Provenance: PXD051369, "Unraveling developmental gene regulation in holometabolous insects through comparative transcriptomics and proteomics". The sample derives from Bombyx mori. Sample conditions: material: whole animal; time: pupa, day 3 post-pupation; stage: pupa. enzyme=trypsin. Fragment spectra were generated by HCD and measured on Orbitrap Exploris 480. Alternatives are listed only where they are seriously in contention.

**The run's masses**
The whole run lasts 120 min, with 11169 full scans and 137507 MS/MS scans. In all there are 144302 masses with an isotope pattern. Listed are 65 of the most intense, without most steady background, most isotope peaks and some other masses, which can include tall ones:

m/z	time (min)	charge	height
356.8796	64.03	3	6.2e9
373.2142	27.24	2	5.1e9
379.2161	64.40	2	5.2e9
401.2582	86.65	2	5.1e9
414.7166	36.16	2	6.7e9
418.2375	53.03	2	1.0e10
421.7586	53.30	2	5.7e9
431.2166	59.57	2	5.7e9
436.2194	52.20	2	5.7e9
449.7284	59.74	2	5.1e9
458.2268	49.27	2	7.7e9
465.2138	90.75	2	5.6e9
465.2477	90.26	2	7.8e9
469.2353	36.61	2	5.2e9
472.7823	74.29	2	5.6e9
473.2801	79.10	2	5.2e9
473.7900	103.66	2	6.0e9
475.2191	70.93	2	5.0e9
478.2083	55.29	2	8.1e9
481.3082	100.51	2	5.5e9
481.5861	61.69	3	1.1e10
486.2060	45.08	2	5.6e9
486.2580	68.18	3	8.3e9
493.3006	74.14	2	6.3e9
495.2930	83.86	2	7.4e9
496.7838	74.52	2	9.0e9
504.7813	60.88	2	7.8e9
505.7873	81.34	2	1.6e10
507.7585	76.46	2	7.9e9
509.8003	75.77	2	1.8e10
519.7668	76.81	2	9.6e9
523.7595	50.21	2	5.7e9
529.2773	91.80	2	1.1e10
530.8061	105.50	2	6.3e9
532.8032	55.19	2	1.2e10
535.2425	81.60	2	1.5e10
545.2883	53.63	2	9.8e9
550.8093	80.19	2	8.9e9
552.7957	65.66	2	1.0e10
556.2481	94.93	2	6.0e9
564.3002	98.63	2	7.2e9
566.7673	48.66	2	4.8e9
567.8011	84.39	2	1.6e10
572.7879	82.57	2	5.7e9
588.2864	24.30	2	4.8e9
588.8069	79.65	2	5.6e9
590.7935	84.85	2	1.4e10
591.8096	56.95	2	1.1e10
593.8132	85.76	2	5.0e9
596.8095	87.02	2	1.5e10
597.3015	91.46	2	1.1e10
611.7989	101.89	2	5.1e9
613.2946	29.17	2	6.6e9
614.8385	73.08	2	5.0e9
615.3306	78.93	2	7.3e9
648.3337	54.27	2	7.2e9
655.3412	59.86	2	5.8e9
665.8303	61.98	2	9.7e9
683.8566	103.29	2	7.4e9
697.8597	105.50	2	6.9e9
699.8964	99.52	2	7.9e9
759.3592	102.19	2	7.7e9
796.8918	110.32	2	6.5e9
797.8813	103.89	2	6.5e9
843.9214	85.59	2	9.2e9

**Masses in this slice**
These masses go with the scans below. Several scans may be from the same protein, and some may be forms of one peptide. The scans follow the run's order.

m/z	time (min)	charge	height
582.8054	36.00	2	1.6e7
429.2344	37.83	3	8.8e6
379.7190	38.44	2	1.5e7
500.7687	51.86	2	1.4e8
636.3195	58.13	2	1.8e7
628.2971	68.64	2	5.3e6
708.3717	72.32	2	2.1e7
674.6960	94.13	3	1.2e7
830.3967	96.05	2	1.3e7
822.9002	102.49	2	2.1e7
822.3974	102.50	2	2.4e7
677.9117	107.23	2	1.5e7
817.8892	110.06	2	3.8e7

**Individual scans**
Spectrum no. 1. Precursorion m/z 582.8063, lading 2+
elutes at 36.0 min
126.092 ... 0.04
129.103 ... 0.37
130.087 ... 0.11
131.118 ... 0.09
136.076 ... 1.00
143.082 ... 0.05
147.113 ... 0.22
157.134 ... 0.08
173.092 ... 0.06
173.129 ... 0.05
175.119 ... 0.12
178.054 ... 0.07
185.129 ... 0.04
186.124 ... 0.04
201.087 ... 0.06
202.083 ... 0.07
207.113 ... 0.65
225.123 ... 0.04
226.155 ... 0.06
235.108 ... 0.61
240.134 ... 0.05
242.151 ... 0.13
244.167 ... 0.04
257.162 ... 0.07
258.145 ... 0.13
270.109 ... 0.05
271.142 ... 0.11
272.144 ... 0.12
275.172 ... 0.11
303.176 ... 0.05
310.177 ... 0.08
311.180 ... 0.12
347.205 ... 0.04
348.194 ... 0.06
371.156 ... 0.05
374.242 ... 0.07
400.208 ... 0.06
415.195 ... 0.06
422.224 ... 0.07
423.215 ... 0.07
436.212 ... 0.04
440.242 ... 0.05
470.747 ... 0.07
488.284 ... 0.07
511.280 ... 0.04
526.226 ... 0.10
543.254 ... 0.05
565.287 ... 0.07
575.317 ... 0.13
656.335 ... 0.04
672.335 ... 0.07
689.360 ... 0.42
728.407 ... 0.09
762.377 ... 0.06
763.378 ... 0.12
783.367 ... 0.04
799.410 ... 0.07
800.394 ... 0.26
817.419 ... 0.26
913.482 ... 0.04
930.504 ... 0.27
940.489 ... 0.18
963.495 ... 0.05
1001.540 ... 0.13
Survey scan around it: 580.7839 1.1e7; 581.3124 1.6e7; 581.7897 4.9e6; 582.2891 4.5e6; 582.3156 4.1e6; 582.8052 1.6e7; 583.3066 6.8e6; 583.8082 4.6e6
Putative peptide: YALQNSNVQK, confident
Identified fragments:
y1-H2O	129.103
y1-NH3	130.087
imm. Y	136.076
y1	147.113
int AL-CO	157.134
int AL	185.129
int NS	202.083
a2	207.113
b2	235.108
int LQ	242.151
y2-H2O	257.162
y2-NH3	258.145
y2	275.172
b3	348.194
y3	374.242
y7-H2O++	400.208
int NSNV	415.195
y4	488.284
y5	575.317
y6-NH3	672.335
y6	689.360
y7-H2O	799.410
y7-NH3	800.394
y7	817.419
y8-NH3	913.482
y8	930.504
y9	1001.540

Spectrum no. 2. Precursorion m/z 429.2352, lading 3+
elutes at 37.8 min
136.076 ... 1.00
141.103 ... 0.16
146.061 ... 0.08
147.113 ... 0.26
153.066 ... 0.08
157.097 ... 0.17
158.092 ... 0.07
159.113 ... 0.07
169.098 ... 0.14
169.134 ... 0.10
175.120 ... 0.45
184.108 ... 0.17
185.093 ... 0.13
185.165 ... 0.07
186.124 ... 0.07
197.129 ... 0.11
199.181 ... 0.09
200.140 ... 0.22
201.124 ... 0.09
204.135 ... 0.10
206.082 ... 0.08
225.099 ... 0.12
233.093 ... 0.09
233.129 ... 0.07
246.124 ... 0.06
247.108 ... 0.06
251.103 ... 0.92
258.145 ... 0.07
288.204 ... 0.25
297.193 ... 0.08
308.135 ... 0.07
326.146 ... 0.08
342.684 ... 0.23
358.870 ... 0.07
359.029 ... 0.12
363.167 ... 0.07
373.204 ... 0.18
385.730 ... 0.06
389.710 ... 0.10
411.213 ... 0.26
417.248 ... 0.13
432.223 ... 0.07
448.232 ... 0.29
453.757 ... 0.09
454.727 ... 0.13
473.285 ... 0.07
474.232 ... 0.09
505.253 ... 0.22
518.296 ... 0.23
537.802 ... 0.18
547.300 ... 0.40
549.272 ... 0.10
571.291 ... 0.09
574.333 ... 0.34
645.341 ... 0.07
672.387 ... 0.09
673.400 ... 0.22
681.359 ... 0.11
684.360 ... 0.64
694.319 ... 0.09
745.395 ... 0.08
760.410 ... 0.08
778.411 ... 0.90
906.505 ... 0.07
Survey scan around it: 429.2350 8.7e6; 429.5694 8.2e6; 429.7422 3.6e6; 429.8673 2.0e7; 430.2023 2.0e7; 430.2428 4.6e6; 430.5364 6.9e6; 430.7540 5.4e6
Putative peptide: NPPAKPYTEIR, confident
Identified fragments:
imm. Y	136.076
y1-NH3	158.092
y1	175.120
a2	184.108
y2	288.204
int PAK	297.193
y9+++	358.870
b4-NH3	363.167
y6++	389.710
y3	417.248
y7++	453.757
y4	518.296
y9++	537.802
y5	681.359
y6	778.411
y7	906.505

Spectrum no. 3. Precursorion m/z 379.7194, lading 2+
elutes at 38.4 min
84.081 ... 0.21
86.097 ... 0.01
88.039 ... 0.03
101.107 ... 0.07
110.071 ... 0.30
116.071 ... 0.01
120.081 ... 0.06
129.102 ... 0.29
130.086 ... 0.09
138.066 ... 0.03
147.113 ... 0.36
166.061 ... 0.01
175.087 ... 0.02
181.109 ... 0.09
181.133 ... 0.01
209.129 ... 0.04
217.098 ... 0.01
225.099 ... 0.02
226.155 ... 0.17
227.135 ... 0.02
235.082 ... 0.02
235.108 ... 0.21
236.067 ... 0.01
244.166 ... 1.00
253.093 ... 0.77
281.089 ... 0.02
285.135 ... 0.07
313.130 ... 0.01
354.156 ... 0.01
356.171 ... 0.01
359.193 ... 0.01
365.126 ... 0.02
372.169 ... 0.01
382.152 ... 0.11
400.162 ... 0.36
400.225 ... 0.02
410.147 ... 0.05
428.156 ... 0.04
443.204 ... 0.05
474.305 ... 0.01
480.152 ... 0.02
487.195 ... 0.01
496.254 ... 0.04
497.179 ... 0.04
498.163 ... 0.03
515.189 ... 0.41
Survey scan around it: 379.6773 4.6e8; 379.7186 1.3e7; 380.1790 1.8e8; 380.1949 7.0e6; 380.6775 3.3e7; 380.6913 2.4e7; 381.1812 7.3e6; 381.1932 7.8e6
Putative peptide: no peptide assigned

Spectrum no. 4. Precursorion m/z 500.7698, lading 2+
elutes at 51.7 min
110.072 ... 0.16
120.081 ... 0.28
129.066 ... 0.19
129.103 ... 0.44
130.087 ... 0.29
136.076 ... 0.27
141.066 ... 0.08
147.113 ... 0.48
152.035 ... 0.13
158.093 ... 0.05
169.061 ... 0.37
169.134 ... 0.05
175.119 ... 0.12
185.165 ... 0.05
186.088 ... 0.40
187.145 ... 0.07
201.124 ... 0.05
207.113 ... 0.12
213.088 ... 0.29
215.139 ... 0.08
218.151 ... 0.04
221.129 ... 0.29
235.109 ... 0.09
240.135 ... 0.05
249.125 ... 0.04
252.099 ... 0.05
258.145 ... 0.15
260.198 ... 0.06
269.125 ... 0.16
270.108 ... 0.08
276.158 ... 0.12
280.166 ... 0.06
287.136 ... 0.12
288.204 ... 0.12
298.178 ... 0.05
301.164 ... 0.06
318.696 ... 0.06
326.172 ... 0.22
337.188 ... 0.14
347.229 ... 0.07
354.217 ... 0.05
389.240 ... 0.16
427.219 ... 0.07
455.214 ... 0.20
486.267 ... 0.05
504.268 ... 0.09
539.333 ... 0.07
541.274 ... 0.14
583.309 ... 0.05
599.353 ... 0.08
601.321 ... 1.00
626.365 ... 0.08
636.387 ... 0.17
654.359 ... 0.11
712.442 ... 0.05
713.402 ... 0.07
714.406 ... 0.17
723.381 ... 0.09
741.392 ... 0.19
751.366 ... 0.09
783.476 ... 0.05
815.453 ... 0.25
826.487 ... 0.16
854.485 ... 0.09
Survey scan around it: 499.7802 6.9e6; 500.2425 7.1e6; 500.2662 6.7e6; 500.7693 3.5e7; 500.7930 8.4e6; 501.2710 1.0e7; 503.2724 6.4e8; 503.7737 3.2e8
Putative peptide: GQTLPDIEK, confident
Identified fragments:
y1-H2O	129.103
y1-NH3	130.087
y1	147.113
a2	158.093
b2-NH3	169.061
b2	186.088
int TL-CO	187.145
int PD	213.088
int TL	215.139
y2-H2O	258.145
b3-H2O	269.125
b3-NH3	270.108
y2	276.158
b3	287.136
y5++	301.164
int LPD	326.172
y3	389.240
int TLPD	427.219
int PDIE	455.214
y4	504.268
y5-H2O	583.309
y5	601.321
y6	714.406
y7	815.453

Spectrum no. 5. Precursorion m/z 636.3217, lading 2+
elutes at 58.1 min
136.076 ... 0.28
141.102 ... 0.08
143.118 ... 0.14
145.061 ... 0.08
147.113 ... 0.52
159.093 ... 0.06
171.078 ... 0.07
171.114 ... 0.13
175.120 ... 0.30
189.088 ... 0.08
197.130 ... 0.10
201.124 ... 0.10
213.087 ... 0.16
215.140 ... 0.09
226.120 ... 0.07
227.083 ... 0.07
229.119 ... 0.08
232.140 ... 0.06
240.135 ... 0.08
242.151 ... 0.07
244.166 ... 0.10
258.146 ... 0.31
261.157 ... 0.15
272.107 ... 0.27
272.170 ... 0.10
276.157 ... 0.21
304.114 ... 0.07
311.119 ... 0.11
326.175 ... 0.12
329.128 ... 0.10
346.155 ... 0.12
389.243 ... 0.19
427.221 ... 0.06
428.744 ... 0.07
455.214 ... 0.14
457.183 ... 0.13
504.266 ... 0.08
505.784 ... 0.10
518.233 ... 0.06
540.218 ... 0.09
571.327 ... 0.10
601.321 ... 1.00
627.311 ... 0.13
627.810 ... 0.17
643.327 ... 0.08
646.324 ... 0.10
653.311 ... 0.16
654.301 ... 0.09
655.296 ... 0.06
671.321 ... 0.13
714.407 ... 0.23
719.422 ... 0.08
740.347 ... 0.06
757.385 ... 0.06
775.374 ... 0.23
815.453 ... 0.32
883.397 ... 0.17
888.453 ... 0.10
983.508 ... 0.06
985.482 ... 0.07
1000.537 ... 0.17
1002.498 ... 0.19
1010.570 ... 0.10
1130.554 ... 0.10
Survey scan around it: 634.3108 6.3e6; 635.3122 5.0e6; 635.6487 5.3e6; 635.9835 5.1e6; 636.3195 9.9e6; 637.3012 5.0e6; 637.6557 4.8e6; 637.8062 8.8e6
Relative to scan 4, the neutral mass is about 271.10 Da heavier. Recurring here: scan 4's y1, y2, y3, y4, y5, y6 and y7. Moved by the same mass: scan 4's b2 to 457.183 (b4 here).
Putative peptide: C(+39.99)KGQTLPDIEK, likely
Identified fragments:
y1	147.113
int TL-H2O	197.130
int DI-CO	201.124
int PD	213.087
int TL	215.140
int DI	229.119
y2-H2O	258.146
b2	272.107
y2	276.157
b3-H2O	311.119
int LPD	326.175
b3	329.128
y3	389.243
int TLPD	427.221
int PDIE	455.214
b4	457.183
y4	504.266
y5	601.321
p-H2O++	627.311
p-NH3++	627.810
a6	643.327
b6-H2O	653.311
b6	671.321
y6	714.407
y7	815.453
b8	883.397
y9-NH3	983.508
y9	1000.537

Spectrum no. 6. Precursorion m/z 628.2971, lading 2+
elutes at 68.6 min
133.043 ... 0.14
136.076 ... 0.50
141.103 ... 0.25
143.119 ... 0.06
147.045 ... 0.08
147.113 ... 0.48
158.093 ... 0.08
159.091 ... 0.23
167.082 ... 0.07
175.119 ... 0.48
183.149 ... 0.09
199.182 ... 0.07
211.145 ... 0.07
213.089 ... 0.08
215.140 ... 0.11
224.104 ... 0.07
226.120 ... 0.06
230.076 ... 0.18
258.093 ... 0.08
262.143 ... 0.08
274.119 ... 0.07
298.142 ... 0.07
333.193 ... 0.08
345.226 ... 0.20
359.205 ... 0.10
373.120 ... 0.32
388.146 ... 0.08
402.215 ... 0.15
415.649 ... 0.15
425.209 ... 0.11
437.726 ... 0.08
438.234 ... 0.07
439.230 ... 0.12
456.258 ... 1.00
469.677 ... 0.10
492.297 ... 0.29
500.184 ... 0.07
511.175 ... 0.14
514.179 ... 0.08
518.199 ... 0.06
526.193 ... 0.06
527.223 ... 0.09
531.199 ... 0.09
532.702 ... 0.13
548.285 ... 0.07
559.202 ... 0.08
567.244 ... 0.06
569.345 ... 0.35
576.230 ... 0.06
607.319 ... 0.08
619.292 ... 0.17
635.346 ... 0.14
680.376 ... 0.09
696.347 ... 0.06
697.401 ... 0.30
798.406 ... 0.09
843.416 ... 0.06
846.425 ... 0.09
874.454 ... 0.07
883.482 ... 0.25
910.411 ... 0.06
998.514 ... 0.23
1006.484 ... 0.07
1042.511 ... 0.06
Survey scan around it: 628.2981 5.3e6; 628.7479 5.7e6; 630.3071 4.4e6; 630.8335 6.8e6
Putative peptide: C(+57.02)PDWQLPPSR, confident
Identified fragments:
a1	133.043
y1-NH3	158.093
imm. W	159.091
y1	175.119
int LP-CO	183.149
int LP	211.145
int PD	213.089
b2	258.093
y3	359.205
b3	373.120
y4-NH3	439.230
y4	456.258
y9++	548.285
b4	559.202
y5	569.345
p-H2O++	619.292
y6-NH3	680.376
y6	697.401
y7	883.482
y8	998.514

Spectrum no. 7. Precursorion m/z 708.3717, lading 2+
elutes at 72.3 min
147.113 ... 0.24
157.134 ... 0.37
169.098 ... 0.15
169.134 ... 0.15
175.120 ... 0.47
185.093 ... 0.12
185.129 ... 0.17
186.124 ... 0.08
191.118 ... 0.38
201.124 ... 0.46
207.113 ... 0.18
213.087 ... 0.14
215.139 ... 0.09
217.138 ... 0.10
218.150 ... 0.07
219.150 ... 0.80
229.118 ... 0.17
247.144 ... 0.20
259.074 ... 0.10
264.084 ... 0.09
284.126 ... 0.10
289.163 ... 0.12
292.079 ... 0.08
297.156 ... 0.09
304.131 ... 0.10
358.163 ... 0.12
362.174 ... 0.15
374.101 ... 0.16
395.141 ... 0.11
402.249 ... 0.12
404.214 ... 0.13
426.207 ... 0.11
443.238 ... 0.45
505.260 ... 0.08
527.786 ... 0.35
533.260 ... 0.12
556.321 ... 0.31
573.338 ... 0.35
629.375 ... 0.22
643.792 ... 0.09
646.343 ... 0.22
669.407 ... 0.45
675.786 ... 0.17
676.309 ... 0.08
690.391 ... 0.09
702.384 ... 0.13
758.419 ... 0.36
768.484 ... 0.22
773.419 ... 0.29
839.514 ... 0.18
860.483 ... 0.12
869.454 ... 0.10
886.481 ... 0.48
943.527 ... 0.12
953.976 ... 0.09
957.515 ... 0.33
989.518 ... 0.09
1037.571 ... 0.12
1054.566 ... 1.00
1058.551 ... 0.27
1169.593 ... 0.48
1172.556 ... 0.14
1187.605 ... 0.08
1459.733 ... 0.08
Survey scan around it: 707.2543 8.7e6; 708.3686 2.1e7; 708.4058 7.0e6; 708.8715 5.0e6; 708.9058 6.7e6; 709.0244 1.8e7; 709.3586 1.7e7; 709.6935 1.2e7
Putative peptide: FVDPAQENLINR, confident
Identified fragments:
y1	175.120
a2	219.150
b2	247.144
int DPA	284.126
y2	289.163
int PAQ	297.156
b3	362.174
y3	402.249
y9++	527.786
y5	629.375
y6	758.419
y7-NH3	869.454
y7	886.481
y8	957.515
y9	1054.566
y10	1169.593
Probable co-eluting peptide: AFPVNHGPTSQETLLEDAAK, 3+, precursor 709.02. Ions: y1 147.113, y2 218.150, y4 404.214, y5 533.260, y6 646.343, y9 989.518, y14 1459.733

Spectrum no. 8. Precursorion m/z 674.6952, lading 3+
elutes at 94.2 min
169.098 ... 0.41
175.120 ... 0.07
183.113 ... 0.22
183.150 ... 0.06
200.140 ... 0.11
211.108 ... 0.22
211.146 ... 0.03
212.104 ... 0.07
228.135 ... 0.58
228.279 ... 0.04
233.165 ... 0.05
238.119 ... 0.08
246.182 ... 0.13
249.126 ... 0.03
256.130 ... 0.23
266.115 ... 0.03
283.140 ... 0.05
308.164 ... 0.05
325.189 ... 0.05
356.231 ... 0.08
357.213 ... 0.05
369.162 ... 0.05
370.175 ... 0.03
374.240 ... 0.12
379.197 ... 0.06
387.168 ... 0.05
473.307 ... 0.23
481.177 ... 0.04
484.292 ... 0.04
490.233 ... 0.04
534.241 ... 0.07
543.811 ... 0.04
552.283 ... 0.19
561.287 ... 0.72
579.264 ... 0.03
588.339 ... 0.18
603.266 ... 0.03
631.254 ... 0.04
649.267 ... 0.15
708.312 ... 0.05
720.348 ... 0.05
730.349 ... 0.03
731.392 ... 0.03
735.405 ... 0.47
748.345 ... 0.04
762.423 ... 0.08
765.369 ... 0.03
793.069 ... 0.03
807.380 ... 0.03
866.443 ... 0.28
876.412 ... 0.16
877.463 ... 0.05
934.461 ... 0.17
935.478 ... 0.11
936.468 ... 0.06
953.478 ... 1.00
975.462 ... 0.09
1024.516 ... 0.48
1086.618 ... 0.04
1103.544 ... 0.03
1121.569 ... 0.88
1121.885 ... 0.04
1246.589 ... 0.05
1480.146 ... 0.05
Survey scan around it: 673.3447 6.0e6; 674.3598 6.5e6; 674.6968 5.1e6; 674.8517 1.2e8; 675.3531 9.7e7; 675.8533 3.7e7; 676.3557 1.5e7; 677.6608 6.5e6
Putative peptide: unassigned
Part of the spectrum fits: INPASMFDVQVK, 2+, precursor 674.85. Ions: b2 228.135, y2 246.182, b3 325.189, y3 374.240, y4 473.307, y5 588.339, y6 735.405, y7 866.443, y8 953.478, b9 975.462, y9 1024.516, y10 1121.569

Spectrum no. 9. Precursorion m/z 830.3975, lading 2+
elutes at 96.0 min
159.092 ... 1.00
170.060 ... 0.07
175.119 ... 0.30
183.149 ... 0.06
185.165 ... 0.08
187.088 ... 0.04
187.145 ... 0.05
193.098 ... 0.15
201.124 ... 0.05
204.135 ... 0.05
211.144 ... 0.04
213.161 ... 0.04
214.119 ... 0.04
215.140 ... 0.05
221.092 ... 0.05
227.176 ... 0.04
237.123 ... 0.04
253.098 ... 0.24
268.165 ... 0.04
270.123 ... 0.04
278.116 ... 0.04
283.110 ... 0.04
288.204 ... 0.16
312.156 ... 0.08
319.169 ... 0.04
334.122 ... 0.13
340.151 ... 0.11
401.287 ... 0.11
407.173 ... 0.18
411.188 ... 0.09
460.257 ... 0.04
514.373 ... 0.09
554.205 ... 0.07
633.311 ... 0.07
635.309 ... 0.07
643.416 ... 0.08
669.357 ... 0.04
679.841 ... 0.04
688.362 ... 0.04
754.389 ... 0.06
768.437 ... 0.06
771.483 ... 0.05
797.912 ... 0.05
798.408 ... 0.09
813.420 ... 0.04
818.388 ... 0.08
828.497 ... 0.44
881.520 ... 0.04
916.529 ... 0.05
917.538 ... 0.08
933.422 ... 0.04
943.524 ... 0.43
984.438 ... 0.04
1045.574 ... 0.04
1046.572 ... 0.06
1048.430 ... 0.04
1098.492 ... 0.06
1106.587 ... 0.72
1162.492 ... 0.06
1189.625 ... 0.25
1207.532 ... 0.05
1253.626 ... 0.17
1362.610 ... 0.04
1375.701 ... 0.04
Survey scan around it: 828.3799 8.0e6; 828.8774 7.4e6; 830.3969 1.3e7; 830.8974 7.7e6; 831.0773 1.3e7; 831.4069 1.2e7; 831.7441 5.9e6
Putative peptide: GYWM(+15.99)YDGQELIIR, confident
Identified fragments:
imm. W	159.092
y1	175.119
a2	193.098
b2	221.092
int LI	227.176
y2	288.204
int WM(+15.99)	334.122
y3	401.287
b3	407.173
y4	514.373
b4	554.205
y5	643.416
y7	828.497
y8	943.524
y9	1106.587
y10-CH4SO	1189.625
y10	1253.626
y11-CH4SO	1375.701

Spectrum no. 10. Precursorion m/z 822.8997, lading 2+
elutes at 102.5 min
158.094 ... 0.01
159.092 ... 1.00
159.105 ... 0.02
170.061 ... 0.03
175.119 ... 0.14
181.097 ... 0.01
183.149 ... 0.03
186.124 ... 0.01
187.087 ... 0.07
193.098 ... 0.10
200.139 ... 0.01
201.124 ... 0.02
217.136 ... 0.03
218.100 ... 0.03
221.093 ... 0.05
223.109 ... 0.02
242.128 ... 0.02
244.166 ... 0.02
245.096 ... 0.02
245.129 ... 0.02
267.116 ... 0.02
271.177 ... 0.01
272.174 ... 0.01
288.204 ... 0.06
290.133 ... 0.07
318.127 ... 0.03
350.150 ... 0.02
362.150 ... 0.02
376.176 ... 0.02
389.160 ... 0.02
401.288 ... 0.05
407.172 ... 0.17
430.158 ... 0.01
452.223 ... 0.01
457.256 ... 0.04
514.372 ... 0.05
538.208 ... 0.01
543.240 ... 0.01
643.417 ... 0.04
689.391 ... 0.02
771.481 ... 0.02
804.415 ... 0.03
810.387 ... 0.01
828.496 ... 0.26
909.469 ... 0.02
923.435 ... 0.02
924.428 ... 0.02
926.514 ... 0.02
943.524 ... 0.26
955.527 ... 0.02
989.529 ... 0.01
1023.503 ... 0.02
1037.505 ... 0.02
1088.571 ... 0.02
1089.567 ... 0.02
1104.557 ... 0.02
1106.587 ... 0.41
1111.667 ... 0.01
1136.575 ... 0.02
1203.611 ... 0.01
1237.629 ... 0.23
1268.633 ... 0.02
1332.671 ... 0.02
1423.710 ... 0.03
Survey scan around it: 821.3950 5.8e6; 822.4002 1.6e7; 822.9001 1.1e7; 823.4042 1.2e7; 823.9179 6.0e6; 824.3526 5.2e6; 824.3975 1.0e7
Putative peptide: GYWMYDGQELIIR selected as M+1, confident
Identified fragments:
y1-NH3	158.094
imm. W	159.092
y1	175.119
a2	193.098
b2	221.093
y2-NH3	271.177
y2	288.204
int WM-CO	290.133
int WM	318.127
int YW	350.150
b3-H2O	389.160
y3	401.288
b3	407.172
int DGQE	430.158
y4	514.372
b4	538.208
y5	643.417
y6	771.481
y7	828.496
y8	943.524
y9-H2O	1088.571
y9-NH3	1089.567
y9	1106.587
y10	1237.629
y11	1423.710

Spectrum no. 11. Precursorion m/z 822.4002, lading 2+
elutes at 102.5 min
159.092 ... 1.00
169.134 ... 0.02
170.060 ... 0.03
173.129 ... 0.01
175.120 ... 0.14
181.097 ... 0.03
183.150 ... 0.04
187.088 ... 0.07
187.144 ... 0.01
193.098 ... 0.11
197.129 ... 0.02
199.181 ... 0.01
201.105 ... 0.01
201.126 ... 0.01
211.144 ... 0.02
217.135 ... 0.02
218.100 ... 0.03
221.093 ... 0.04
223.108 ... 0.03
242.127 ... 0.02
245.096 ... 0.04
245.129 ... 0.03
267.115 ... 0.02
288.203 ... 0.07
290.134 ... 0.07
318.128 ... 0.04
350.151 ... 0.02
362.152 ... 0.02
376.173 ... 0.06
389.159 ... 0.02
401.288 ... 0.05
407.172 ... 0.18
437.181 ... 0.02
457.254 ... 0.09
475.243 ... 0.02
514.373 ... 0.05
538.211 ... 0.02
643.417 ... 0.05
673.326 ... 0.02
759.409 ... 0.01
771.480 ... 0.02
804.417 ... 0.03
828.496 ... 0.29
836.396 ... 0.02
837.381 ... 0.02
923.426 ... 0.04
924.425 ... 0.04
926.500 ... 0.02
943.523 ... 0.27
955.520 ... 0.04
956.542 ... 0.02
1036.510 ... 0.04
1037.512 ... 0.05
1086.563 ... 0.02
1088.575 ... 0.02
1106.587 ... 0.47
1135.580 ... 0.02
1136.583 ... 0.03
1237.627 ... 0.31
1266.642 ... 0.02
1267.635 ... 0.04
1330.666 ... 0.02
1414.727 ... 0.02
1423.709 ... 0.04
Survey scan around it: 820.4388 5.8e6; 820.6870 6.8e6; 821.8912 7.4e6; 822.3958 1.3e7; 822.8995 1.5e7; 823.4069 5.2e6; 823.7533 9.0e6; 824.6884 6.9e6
Compared with scan 9, the neutral mass is about 15.99 Da lighter. The peaks in common include that scan's y1, y2, y3, y4, y5, y7, y8 and y9. Moved by the same mass: that scan's b4 to 538.211, y10 to 1237.627.
Putative peptide: GYWMYDGQELIIR, confident
Identified fragments:
imm. W	159.092
y1	175.120
a2	193.098
b2	221.093
y2	288.203
int WM-CO	290.134
int WM	318.128
int YW	350.151
b3-H2O	389.159
y3	401.288
b3	407.172
y4	514.373
b4	538.211
y5	643.417
y6	771.480
y7	828.496
y8-NH3	926.500
y8	943.523
y9-H2O	1088.575
y9	1106.587
y10	1237.627
y11	1423.709

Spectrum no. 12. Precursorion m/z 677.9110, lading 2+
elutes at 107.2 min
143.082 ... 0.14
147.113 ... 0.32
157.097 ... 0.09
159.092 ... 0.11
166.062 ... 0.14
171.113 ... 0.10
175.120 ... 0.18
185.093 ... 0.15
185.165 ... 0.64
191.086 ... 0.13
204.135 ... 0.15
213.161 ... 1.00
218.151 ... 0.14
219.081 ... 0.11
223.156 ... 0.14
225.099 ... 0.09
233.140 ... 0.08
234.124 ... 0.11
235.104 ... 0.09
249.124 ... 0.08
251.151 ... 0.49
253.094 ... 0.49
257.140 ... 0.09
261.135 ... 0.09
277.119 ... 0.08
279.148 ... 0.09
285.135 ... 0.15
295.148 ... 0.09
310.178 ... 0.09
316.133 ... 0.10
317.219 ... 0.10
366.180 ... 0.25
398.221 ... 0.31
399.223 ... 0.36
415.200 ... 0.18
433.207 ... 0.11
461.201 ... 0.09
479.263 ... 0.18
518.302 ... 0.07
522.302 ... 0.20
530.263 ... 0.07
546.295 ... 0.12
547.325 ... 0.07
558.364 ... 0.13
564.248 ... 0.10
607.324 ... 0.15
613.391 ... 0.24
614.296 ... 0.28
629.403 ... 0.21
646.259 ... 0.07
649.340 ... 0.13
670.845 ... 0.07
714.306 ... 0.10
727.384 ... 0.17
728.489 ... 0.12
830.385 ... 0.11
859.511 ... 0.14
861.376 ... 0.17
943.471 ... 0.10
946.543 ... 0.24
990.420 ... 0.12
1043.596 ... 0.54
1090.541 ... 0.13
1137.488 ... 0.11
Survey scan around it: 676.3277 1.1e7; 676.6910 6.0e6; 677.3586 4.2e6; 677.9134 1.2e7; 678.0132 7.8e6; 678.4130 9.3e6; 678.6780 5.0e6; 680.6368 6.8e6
Putative peptide: VLVPSMVAGAIIGK, confident
Identified fragments:
y1	147.113
a2	185.165
y2	204.135
b2	213.161
int PSM	316.133
y3	317.219
int VPSM	415.200
y11++	522.302
y6	558.364
y7	629.403
y9	859.511
y10	946.543
y11	1043.596

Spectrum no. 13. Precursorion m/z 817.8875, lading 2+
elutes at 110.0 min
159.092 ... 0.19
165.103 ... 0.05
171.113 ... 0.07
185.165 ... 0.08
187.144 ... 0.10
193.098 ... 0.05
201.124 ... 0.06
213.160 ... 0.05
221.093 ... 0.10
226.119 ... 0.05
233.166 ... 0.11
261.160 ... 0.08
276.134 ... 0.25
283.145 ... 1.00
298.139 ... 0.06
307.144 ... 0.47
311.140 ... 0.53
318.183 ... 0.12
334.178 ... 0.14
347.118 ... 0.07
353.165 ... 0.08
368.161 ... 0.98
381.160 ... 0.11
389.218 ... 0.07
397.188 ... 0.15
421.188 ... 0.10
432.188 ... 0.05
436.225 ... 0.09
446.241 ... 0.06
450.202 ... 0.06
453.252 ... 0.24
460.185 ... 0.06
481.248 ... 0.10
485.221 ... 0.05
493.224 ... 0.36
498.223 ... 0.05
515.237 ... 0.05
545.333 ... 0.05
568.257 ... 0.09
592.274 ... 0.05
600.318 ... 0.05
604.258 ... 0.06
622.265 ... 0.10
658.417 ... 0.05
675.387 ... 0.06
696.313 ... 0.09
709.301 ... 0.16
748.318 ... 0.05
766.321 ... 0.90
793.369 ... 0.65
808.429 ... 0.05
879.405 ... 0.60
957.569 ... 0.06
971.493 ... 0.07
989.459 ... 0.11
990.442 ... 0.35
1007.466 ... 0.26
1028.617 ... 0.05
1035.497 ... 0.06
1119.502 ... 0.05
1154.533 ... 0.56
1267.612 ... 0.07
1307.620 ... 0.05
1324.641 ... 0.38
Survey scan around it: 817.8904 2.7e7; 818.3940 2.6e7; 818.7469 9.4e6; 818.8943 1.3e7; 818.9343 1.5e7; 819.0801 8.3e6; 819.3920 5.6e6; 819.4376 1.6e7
Putative peptide: FYGLFQIGSEWC(+57.02)K, confident
Identified fragments:
imm. W	159.092
int GL	171.113
int YG-CO	193.098
int YG	221.093
int LF-CO	233.166
int LF	261.160
int FQ	276.134
a2	283.145
y2	307.144
b2	311.140
int GLF	318.183
int YGL	334.178
int WC(+57.02)	347.118
b3	368.161
int LFQ	389.218
int GLFQ	446.241
a4	453.252
int GSEW	460.185
b4	481.248
y3	493.224
y4-H2O	604.258
y4	622.265
y5	709.301
y6	766.321
y7	879.405
y8-H2O	989.459
y8-NH3	990.442
y8	1007.466
y9	1154.533
y10	1267.612
y11-NH3	1307.620
y11	1324.641
Probable co-eluting peptide: VLDSLFPC(+57.02)VQGGTTAIPGAFGC(+57.02)GK, 3+, precursor 818.07. Ions: b2 213.160, y4 421.188, y5 568.257, y7 696.313, y8 793.369

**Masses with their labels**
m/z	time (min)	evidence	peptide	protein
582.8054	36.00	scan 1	YALQNSNVQK	Uncharacterized protein (A0A8R2AS30)
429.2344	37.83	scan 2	NPPAKPYTEIR	Uncharacterized protein (A0A8R2AS30)
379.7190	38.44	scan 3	no label	-
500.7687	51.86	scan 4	GQTLPDIEK	Lysozyme (A0A8R2C9T3)
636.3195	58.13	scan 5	C(+39.99)KGQTLPDIEK (uncertain)	Lysozyme (A0A8R2C9T3), if the peptide is right
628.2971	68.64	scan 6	C(+57.02)PDWQLPPSR	Lysozyme (A0A8R2C9T3)
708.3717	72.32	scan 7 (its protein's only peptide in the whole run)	FVDPAQENLINR	Afadin (A0A8R2G7Y6) (rests on one peptide)
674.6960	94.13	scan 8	no label	-
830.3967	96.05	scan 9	GYWM(+15.99)YDGQELIIR	Uncharacterized protein (A0A8R2AS30)
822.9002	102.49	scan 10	GYWMYDGQELIIR selected as M+1	Uncharacterized protein (A0A8R2AS30)
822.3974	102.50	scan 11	GYWMYDGQELIIR	Uncharacterized protein (A0A8R2AS30)
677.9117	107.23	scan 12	VLVPSMVAGAIIGK	K Homology domain-containing protein (A0A8R2G879)
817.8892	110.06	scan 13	FYGLFQIGSEWC(+57.02)K	Lysozyme (A0A8R2C9T3)

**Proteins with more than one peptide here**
- Scans 1, 2, 9, 10 and 11: 3 peptides of Uncharacterized protein (101744156, A0A8R2AS30). These scans cover residues 129-139, 150-162 and 202-211 of its 243 residues.
- Scans 4, 6 and 13: 3 peptides of Lysozyme (A0A8R2C9T3). These scans cover residues 72-84 and 132-150 of its 185 residues. Scan 5 may belong here too.